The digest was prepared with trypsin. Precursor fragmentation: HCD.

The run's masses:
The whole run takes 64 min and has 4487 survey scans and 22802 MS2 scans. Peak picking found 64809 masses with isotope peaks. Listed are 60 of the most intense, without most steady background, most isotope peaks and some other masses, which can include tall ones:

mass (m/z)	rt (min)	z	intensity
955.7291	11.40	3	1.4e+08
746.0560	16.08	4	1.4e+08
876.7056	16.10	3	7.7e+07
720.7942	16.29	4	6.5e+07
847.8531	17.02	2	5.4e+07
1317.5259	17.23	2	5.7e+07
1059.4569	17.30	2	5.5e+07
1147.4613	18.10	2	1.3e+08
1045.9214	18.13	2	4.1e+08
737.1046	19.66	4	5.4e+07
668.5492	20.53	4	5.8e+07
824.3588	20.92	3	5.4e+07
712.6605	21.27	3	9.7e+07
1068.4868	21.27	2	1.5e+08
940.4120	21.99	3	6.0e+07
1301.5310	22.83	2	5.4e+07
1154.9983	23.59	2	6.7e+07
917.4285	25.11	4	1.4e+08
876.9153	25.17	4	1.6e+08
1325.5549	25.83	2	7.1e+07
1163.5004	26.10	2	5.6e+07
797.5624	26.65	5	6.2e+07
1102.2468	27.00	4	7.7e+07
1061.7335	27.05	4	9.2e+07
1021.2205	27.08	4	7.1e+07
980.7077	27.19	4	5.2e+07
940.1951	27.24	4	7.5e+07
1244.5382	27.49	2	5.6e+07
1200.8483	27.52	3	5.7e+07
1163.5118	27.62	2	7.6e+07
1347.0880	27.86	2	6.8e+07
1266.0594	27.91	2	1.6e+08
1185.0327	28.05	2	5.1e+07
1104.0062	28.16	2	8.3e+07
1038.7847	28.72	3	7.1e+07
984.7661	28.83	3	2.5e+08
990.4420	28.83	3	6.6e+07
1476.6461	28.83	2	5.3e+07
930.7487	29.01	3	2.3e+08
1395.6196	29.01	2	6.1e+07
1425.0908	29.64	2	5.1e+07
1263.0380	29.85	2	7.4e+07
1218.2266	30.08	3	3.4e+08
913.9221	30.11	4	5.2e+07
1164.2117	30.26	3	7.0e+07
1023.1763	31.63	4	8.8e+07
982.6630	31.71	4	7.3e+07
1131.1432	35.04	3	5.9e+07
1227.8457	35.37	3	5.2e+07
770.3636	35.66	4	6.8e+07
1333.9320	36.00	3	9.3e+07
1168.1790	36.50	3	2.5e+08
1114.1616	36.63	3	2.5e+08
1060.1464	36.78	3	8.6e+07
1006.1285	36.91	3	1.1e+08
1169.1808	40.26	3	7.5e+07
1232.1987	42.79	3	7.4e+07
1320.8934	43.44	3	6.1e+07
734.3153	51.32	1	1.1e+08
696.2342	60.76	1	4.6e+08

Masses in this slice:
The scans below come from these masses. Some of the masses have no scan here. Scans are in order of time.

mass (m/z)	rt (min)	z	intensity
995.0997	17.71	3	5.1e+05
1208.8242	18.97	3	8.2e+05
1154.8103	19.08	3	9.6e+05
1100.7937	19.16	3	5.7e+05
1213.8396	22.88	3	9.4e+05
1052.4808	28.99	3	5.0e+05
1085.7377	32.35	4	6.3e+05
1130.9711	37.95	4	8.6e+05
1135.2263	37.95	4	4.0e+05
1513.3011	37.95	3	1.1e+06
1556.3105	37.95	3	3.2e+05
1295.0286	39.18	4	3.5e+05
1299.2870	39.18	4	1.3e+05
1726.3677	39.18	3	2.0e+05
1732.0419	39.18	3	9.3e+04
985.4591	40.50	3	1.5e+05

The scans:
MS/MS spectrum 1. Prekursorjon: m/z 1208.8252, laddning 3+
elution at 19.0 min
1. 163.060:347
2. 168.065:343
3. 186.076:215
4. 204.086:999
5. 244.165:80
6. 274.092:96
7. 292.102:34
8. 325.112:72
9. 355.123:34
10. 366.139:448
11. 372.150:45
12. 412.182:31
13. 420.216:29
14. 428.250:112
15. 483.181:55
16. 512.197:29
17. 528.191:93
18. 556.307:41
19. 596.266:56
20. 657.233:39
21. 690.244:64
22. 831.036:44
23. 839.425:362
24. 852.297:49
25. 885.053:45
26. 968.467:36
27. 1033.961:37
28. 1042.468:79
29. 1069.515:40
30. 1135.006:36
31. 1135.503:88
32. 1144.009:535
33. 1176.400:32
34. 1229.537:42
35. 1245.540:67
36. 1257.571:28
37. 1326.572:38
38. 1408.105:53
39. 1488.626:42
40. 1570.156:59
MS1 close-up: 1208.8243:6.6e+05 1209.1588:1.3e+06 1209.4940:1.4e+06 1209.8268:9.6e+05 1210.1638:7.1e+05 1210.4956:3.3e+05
Ion assignments: oxonium HexNAc-2H2O 168.065; oxonium HexNAc-H2O 186.076; oxonium HexNAc 204.086; y2 244.165; b3-NH3 355.123; oxonium HexHexNAc 366.139; b3 372.150; int. PGEQ 412.182; y8++ 420.216; y4 428.250; b4-NH3 483.181; oxonium Hex2HexNAc 528.191; y5 556.307; b5-NH3 596.266; y8 839.425; y9 968.467; Y0++ 1042.468; y10 1069.515; Y1++ 1144.009; y11 1229.537; y12-NH3 1326.572; Y5++ 1488.626
Proposed sequence: QDQQLQNC[Carbamidomethyl]TEPGEQPSPK with an N-glycan of about 1541 Da, composition not settled
Estimated confidence: highly likely

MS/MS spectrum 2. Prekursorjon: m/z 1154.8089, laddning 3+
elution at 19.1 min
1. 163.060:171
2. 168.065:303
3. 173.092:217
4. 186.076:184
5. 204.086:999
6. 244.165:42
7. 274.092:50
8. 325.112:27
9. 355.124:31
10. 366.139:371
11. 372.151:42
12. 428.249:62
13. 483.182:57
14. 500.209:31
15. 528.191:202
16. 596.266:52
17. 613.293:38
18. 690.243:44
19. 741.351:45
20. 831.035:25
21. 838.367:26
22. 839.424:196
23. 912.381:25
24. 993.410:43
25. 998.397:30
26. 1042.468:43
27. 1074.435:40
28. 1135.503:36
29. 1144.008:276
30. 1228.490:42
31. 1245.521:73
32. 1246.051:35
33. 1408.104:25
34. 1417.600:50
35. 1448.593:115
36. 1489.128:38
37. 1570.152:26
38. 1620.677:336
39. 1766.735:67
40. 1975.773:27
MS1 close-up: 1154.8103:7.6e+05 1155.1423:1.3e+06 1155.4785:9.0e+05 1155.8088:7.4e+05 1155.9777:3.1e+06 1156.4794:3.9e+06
Ion assignments: oxonium HexNAc-2H2O 168.065; oxonium HexNAc-H2O 186.076; oxonium HexNAc 204.086; y2 244.165; b3-NH3 355.124; oxonium HexHexNAc 366.139; b3 372.151; y4 428.249; b4-NH3 483.182; b4 500.209; oxonium Hex2HexNAc 528.191; b5-NH3 596.266; b5 613.293; b6 741.351; b7-NH3 838.367; y8 839.424; b8-NH3 998.397; Y0++ 1042.468; Y1++ 1144.008; b10-NH3 1228.490; b10 1245.521
Proposed sequence: QDQQLQNC[Carbamidomethyl]TEPGEQPSPK with an N-glycan of about 1378 Da, composition not settled
Estimated confidence: highly likely

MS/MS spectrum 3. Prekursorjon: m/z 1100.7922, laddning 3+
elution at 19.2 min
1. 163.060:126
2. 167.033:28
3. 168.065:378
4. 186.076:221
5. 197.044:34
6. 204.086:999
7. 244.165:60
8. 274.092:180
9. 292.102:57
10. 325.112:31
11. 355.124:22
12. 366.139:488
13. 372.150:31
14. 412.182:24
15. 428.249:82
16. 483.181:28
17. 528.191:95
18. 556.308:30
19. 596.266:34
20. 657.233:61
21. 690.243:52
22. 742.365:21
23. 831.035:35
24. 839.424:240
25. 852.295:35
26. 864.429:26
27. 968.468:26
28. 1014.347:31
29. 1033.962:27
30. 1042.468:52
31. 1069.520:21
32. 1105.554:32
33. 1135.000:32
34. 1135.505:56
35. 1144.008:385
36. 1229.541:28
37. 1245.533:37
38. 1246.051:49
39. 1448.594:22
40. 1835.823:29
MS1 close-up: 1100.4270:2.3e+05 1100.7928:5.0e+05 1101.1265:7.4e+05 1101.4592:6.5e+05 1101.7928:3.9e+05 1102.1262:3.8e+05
Ion assignments: oxonium HexNAc-2H2O 168.065; oxonium HexNAc-H2O 186.076; oxonium HexNAc 204.086; y2 244.165; b3-NH3 355.124; oxonium HexHexNAc 366.139; b3 372.150; int. PGEQ 412.182; y4 428.249; b4-NH3 483.181; oxonium Hex2HexNAc 528.191; y5 556.308; b5-NH3 596.266; y7 742.365; y8 839.424; y9 968.468; Y0++ 1042.468; y10 1069.520; Y1++ 1144.008; y11 1229.541
Proposed sequence: QDQQLQNC[Carbamidomethyl]TEPGEQPSPK, glycosylated (about 1216 Da of glycan, composition uncertain)
Estimated confidence: highly likely

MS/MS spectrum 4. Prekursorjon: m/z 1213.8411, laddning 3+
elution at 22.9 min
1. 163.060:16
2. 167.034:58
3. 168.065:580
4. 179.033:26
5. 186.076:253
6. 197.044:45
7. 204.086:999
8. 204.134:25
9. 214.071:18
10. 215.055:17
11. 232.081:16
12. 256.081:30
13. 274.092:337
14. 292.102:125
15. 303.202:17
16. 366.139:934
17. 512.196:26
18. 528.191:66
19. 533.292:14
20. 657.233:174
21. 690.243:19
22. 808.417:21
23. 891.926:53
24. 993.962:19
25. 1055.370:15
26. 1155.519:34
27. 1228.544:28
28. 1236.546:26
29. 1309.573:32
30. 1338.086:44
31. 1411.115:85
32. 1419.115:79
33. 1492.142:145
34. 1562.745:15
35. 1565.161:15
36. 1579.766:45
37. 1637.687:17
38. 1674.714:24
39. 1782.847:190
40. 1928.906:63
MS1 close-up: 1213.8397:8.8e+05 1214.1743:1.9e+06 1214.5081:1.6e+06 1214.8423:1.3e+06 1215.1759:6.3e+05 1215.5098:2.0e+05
Ion assignments: oxonium HexNAc-2H2O 168.065; oxonium HexNAc-H2O 186.076; oxonium HexNAc 204.086; y2 204.134; oxonium NeuAc-H2O 274.092; oxonium NeuAc 292.102; y3 303.202; oxonium HexHexNAc 366.139; oxonium HexHexNAcFuc 512.196; oxonium Hex2HexNAc 528.191; y5 533.292; oxonium HexHexNAcNeuAc 657.233; y7 808.417; Y1++ 891.926; Y4++ 1155.519; Y5++ 1236.546; Y0 1579.766; Y1 1782.847; Y1+Fuc 1928.906
Proposed sequence: LTN[Glycan:HexNAc4Hex5Fuc1NeuAc1]NSNQFQTEVGK
Estimated confidence: highly likely

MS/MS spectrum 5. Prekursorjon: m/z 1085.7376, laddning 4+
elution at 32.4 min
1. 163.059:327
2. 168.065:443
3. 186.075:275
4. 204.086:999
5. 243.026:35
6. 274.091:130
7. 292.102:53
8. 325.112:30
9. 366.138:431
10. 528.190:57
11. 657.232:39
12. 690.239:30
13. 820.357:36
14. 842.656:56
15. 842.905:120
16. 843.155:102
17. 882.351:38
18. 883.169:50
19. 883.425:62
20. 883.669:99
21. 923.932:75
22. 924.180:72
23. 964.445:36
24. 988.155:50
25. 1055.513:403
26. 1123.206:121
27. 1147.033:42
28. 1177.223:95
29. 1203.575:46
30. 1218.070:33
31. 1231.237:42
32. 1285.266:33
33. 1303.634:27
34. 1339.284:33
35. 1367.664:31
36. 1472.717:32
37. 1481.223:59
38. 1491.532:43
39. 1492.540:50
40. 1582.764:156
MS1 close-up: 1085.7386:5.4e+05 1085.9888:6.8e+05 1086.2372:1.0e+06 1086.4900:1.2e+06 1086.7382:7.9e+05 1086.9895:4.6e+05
Ion assignments: oxonium HexNAc-2H2O 168.065; oxonium HexNAc-H2O 186.075; oxonium HexNAc 204.086; oxonium HexHexNAc 366.138; oxonium Hex2HexNAc 528.190; y7 820.357; Y2++++ 842.656; Y2++++ M+1 842.905; Y2++++ M+2 843.155; Y3++++ 883.169; Y3++++ M+1 883.425; Y3++++ M+2 883.669; Y1+++ 1055.513; Y2+++ 1123.206; y19++ 1147.033; Y3+++ 1177.223; y20++ 1203.575; Y4+++ 1231.237; Y5+++ 1285.266; y22++ 1303.634; y23++ 1367.664; Y0++ 1481.223; Y1++ 1582.764
Proposed sequence: LNQTVIWDRPQVTFSENLSSTC[Carbamidomethyl]HTK plus an N-glycan near 1378 Da; its composition is open
Estimated confidence: highly likely

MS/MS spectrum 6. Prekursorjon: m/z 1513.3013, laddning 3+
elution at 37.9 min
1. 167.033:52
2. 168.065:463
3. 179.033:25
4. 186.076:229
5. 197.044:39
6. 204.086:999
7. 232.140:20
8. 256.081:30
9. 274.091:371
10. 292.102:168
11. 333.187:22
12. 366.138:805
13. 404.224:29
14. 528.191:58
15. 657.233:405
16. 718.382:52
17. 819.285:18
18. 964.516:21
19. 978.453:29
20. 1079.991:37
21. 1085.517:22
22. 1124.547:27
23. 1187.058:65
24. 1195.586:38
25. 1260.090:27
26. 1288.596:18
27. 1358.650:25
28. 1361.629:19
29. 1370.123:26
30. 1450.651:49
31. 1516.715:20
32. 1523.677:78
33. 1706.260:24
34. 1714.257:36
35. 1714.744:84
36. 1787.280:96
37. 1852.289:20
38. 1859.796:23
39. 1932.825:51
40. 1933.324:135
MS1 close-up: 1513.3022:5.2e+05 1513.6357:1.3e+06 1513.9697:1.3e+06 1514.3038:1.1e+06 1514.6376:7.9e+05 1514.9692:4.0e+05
Ion assignments: oxonium HexNAc-2H2O 168.065; oxonium HexNAc-H2O 186.076; oxonium HexNAc 204.086; y2 232.140; oxonium NeuAc-H2O 274.091; oxonium NeuAc 292.102; y3 333.187; oxonium HexHexNAc 366.138; y4 404.224; oxonium Hex2HexNAc 528.191; oxonium HexHexNAcNeuAc 657.233; y7 718.382; y9 964.516; y18++ 978.453; Y0++ 1085.517; y10 1124.547; Y1++ 1187.058; y11 1195.586; Y1+Fuc++ 1260.090; Y2++ 1288.596; y12 1358.650; Y2+Fuc++ 1361.629; Y4++ 1450.651; y14 1516.715
Proposed sequence: ITPNNNGTYAC[Carbamidomethyl]FVSNLATGR, glycosylated (about 2368 Da of glycan, composition uncertain)
Estimated confidence: highly likely

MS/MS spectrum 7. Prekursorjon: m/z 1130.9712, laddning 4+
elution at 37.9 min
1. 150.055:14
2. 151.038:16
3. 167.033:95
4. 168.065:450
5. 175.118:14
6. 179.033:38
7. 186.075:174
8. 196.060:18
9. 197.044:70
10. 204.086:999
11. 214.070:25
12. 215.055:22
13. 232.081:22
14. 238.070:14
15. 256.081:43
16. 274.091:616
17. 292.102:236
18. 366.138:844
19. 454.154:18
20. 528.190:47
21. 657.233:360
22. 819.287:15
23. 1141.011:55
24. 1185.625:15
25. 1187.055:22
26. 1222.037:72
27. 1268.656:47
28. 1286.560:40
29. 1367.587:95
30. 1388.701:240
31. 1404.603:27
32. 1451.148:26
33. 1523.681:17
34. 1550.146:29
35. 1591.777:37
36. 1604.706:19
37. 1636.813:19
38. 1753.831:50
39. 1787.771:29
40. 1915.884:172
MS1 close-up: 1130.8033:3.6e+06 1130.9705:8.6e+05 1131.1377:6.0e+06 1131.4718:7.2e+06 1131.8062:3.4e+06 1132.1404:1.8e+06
Ion assignments: none made
Proposed sequence: none found

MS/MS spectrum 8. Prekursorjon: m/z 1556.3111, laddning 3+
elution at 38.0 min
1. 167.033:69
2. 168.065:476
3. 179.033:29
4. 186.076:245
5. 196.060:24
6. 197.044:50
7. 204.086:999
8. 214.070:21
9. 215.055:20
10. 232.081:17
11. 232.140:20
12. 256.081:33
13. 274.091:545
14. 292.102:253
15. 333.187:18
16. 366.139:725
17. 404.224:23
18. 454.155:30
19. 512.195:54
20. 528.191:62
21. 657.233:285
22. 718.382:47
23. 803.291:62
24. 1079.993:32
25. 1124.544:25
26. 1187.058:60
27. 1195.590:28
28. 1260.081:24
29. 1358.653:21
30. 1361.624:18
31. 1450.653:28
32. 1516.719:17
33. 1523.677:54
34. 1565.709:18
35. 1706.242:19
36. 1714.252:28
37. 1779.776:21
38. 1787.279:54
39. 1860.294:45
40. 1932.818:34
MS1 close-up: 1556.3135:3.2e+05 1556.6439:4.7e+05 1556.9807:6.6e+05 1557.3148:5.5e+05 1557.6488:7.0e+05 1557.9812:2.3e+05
Ion assignments: oxonium HexNAc-2H2O 168.065; oxonium HexNAc-H2O 186.076; oxonium HexNAc 204.086; y2 232.140; y3 333.187; oxonium HexHexNAc 366.139; y4 404.224; oxonium HexHexNAcFuc 512.195; oxonium Hex2HexNAc 528.191; y7 718.382; y10 1124.544; Y1++ 1187.058; y11 1195.590; Y1+Fuc++ 1260.081; y12 1358.653; Y2+Fuc++ 1361.624; Y4++ 1450.653; y14 1516.719
Proposed sequence: ITPNNNGTYAC[Carbamidomethyl]FVSNLATGR with an N-glycan of about 2497 Da, composition not settled
Estimated confidence: highly likely

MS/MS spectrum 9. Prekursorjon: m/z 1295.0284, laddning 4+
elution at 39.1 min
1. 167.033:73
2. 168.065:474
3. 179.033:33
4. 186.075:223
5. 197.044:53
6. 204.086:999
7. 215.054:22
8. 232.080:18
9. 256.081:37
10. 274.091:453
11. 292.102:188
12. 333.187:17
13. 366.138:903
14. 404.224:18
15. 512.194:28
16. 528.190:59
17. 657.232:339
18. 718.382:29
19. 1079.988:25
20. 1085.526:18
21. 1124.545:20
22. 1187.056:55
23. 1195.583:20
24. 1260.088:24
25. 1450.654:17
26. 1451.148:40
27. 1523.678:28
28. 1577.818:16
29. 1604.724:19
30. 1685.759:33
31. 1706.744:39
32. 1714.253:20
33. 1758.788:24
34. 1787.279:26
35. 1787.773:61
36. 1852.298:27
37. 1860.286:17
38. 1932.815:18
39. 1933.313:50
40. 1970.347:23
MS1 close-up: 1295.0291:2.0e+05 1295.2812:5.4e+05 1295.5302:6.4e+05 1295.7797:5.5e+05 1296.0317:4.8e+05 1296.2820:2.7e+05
Ion assignments: oxonium HexNAc-2H2O 168.065; oxonium HexNAc-H2O 186.075; oxonium HexNAc 204.086; oxonium NeuAc-H2O 274.091; oxonium NeuAc 292.102; y3 333.187; oxonium HexHexNAc 366.138; y4 404.224; oxonium HexHexNAcFuc 512.194; oxonium Hex2HexNAc 528.190; oxonium HexHexNAcNeuAc 657.232; y7 718.382; Y0++ 1085.526; y10 1124.545; Y1++ 1187.056; y11 1195.583; Y1+Fuc++ 1260.088; Y4++ 1450.654; Y4++ M+1 1451.148
Proposed sequence: ITPNNN[Glycan:HexNAc5Hex6Fuc1NeuAc3]GTYAC[Carbamidomethyl]FVSNLATGR
Estimated confidence: highly likely

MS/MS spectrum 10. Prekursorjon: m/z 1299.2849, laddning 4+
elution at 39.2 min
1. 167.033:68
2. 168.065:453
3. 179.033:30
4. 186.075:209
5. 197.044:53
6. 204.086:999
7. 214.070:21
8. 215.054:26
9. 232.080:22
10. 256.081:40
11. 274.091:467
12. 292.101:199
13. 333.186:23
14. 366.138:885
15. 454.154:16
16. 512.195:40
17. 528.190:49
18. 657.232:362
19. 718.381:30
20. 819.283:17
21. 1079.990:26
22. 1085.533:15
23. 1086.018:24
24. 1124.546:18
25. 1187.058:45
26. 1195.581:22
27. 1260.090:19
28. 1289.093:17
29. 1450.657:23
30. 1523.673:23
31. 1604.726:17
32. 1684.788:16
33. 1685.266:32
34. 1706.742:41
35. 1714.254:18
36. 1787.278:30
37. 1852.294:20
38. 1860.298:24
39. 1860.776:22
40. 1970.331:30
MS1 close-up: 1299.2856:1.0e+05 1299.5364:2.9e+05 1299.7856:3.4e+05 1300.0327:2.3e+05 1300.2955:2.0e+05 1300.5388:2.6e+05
Ion assignments: oxonium HexNAc-2H2O 168.065; oxonium HexNAc-H2O 186.075; oxonium HexNAc 204.086; oxonium NeuAc-H2O 274.091; oxonium NeuAc 292.101; y3 333.186; oxonium HexHexNAc 366.138; oxonium HexHexNAcFuc 512.195; oxonium Hex2HexNAc 528.190; oxonium HexHexNAcNeuAc 657.232; y7 718.381; Y0++ 1085.533; y10 1124.546; Y1++ 1187.058; y11 1195.581; Y1+Fuc++ 1260.090; Y4++ 1450.657
Proposed sequence: ITPNNNGTYAC[Carbamidomethyl]FVSNLATGR with an N-glycan of about 3024 Da, composition not settled
Estimated confidence: highly likely

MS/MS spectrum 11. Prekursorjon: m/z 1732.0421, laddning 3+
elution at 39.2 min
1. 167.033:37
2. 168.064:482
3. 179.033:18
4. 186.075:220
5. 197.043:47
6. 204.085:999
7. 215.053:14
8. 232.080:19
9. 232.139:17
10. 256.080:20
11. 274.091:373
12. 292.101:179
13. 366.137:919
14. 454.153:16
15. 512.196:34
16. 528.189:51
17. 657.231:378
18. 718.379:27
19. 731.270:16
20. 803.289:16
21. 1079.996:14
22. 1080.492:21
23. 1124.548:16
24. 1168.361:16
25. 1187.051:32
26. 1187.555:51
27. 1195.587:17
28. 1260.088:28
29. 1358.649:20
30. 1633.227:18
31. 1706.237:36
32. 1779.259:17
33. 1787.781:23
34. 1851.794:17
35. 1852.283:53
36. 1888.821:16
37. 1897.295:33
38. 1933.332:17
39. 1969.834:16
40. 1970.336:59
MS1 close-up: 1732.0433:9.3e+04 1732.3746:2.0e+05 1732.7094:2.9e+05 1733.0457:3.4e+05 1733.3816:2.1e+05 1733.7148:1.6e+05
Ion assignments: oxonium HexNAc-2H2O 168.064; oxonium HexNAc-H2O 186.075; oxonium HexNAc 204.085; y2 232.139; oxonium NeuAc-H2O 274.091; oxonium NeuAc 292.101; oxonium HexHexNAc 366.137; oxonium HexHexNAcFuc 512.196; oxonium Hex2HexNAc 528.189; oxonium HexHexNAcNeuAc 657.231; y7 718.379; y10 1124.548; Y1++ 1187.051; Y1++ M+1 1187.555; y11 1195.587; Y1+Fuc++ 1260.088; y12 1358.649
Proposed sequence: ITPNNNGTYAC[Carbamidomethyl]FVSNLATGR with an N-glycan of about 3024 Da, composition not settled
Estimated confidence: highly likely

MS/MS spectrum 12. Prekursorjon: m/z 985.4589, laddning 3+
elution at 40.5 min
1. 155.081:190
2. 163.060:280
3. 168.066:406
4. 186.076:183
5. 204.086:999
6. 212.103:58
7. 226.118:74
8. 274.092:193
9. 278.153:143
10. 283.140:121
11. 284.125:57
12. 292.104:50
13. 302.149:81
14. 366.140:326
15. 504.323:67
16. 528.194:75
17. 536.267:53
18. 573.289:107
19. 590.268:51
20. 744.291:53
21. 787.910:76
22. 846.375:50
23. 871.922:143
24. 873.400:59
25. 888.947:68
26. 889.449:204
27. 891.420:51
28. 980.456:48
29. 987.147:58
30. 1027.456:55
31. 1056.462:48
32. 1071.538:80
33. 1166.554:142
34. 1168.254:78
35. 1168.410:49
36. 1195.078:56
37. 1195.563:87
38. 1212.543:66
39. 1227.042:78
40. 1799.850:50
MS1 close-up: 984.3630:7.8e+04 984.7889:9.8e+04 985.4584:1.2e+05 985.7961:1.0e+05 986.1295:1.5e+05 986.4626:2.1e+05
Ion assignments: b2 155.081; y2 278.153; int. GPQ 283.140; b3 284.125; y4 504.323; int. PP[Oxidation]GHQG 590.268; int. PDEC[Carbamidomethyl]EI 744.291; b18++ 846.375; y15++ 871.922; y16-H2O++ 891.420; b11 1027.456; y21++ 1166.554; y22++ 1195.078; b13 1212.543; y16 1799.850
Proposed sequence: GPEGPQGPP[Oxidation]GHQGPP[Oxidation]GPDEC[Carbamidomethyl]EILDIIMK
Estimated confidence: less likely

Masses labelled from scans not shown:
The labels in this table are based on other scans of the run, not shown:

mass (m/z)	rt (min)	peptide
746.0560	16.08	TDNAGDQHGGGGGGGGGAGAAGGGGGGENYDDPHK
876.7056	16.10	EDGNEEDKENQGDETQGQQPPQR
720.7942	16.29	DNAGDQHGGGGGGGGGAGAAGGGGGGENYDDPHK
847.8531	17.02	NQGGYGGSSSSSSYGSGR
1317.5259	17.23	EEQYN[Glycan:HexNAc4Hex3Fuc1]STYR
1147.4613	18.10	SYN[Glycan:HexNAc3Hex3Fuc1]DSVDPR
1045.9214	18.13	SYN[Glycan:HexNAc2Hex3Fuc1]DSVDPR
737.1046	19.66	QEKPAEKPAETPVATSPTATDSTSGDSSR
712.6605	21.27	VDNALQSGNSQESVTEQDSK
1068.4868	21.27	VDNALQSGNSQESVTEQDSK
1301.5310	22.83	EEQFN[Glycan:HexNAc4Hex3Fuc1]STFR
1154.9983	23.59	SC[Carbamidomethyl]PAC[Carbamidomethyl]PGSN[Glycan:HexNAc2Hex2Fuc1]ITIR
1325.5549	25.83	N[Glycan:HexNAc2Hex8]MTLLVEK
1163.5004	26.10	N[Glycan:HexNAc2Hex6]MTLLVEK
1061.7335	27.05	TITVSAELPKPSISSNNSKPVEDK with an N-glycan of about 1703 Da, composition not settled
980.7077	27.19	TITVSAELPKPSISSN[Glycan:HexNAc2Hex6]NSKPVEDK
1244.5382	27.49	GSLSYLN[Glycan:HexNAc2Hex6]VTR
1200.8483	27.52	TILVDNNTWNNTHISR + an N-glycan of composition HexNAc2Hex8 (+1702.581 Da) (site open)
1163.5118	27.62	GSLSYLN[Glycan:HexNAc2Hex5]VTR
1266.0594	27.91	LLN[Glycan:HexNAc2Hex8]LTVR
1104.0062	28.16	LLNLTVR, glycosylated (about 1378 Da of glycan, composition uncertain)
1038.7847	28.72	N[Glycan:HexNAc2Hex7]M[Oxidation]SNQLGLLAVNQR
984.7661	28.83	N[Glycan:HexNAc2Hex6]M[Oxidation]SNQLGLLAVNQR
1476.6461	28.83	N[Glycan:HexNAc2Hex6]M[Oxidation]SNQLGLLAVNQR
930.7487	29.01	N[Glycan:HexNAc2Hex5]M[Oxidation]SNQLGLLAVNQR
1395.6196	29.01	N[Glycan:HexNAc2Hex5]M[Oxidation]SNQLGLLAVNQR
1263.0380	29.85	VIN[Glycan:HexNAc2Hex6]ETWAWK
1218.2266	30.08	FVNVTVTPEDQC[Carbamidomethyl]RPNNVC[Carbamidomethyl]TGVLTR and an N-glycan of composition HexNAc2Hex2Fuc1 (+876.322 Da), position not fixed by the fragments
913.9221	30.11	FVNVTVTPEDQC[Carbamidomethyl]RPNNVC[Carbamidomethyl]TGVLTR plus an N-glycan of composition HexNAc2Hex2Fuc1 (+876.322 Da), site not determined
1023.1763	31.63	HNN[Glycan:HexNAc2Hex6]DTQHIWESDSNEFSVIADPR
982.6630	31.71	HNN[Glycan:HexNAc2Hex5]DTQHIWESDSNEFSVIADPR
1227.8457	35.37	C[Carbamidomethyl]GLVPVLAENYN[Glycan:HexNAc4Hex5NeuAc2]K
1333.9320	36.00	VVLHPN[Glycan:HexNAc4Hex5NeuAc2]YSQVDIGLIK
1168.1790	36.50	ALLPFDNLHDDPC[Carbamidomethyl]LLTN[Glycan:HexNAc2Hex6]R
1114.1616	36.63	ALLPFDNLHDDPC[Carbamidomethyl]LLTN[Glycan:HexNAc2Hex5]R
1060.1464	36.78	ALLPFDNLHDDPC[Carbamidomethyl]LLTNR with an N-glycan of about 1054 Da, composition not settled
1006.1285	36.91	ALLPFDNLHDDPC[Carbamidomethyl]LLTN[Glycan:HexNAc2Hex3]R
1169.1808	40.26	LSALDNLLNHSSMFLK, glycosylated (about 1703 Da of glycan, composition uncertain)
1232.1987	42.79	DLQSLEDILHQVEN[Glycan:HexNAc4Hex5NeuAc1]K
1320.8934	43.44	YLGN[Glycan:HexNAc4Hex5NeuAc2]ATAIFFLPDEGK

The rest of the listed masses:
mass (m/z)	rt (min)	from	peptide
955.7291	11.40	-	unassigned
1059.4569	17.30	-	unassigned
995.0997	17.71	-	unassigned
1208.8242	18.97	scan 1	QDQQLQNC[Carbamidomethyl]TEPGEQPSPK carrying about 1541 Da of N-glycan of unsettled composition
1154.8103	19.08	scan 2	QDQQLQNC[Carbamidomethyl]TEPGEQPSPK plus an N-glycan near 1378 Da; its composition is open
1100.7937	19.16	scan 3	QDQQLQNC[Carbamidomethyl]TEPGEQPSPK plus an N-glycan near 1216 Da; its composition is open
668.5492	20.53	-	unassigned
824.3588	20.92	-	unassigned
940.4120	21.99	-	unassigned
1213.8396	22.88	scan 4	LTN[Glycan:HexNAc4Hex5Fuc1NeuAc1]NSNQFQTEVGK
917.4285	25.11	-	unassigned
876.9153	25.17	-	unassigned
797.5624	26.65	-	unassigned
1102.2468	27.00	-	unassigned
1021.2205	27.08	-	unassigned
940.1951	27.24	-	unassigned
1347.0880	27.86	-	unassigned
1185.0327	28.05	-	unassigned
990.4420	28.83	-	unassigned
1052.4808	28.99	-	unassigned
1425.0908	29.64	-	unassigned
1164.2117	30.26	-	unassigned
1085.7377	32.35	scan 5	LNQTVIWDRPQVTFSENLSSTC[Carbamidomethyl]HTK plus an N-glycan near 1378 Da; its composition is open
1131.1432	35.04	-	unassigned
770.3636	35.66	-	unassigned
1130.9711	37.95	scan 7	unassigned
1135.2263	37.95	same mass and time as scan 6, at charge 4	ITPNNNGTYAC[Carbamidomethyl]FVSNLATGR plus an N-glycan near 2368 Da; its composition is open
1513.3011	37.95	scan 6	ITPNNNGTYAC[Carbamidomethyl]FVSNLATGR with an N-glycan of about 2368 Da, composition not settled
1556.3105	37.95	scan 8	ITPNNNGTYAC[Carbamidomethyl]FVSNLATGR carrying about 2497 Da of N-glycan of unsettled composition
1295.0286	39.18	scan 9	ITPNNN[Glycan:HexNAc5Hex6Fuc1NeuAc3]GTYAC[Carbamidomethyl]FVSNLATGR
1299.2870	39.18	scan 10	ITPNNNGTYAC[Carbamidomethyl]FVSNLATGR, glycosylated (about 3024 Da of glycan, composition uncertain)
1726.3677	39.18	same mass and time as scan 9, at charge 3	ITPNNN[Glycan:HexNAc5Hex6Fuc1NeuAc3]GTYAC[Carbamidomethyl]FVSNLATGR
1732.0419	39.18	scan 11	ITPNNNGTYAC[Carbamidomethyl]FVSNLATGR, glycosylated (about 3024 Da of glycan, composition uncertain)
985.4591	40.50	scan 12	GPEGPQGPP[Oxidation]GHQGPP[Oxidation]GPDEC[Carbamidomethyl]EILDIIMK (only a guess)
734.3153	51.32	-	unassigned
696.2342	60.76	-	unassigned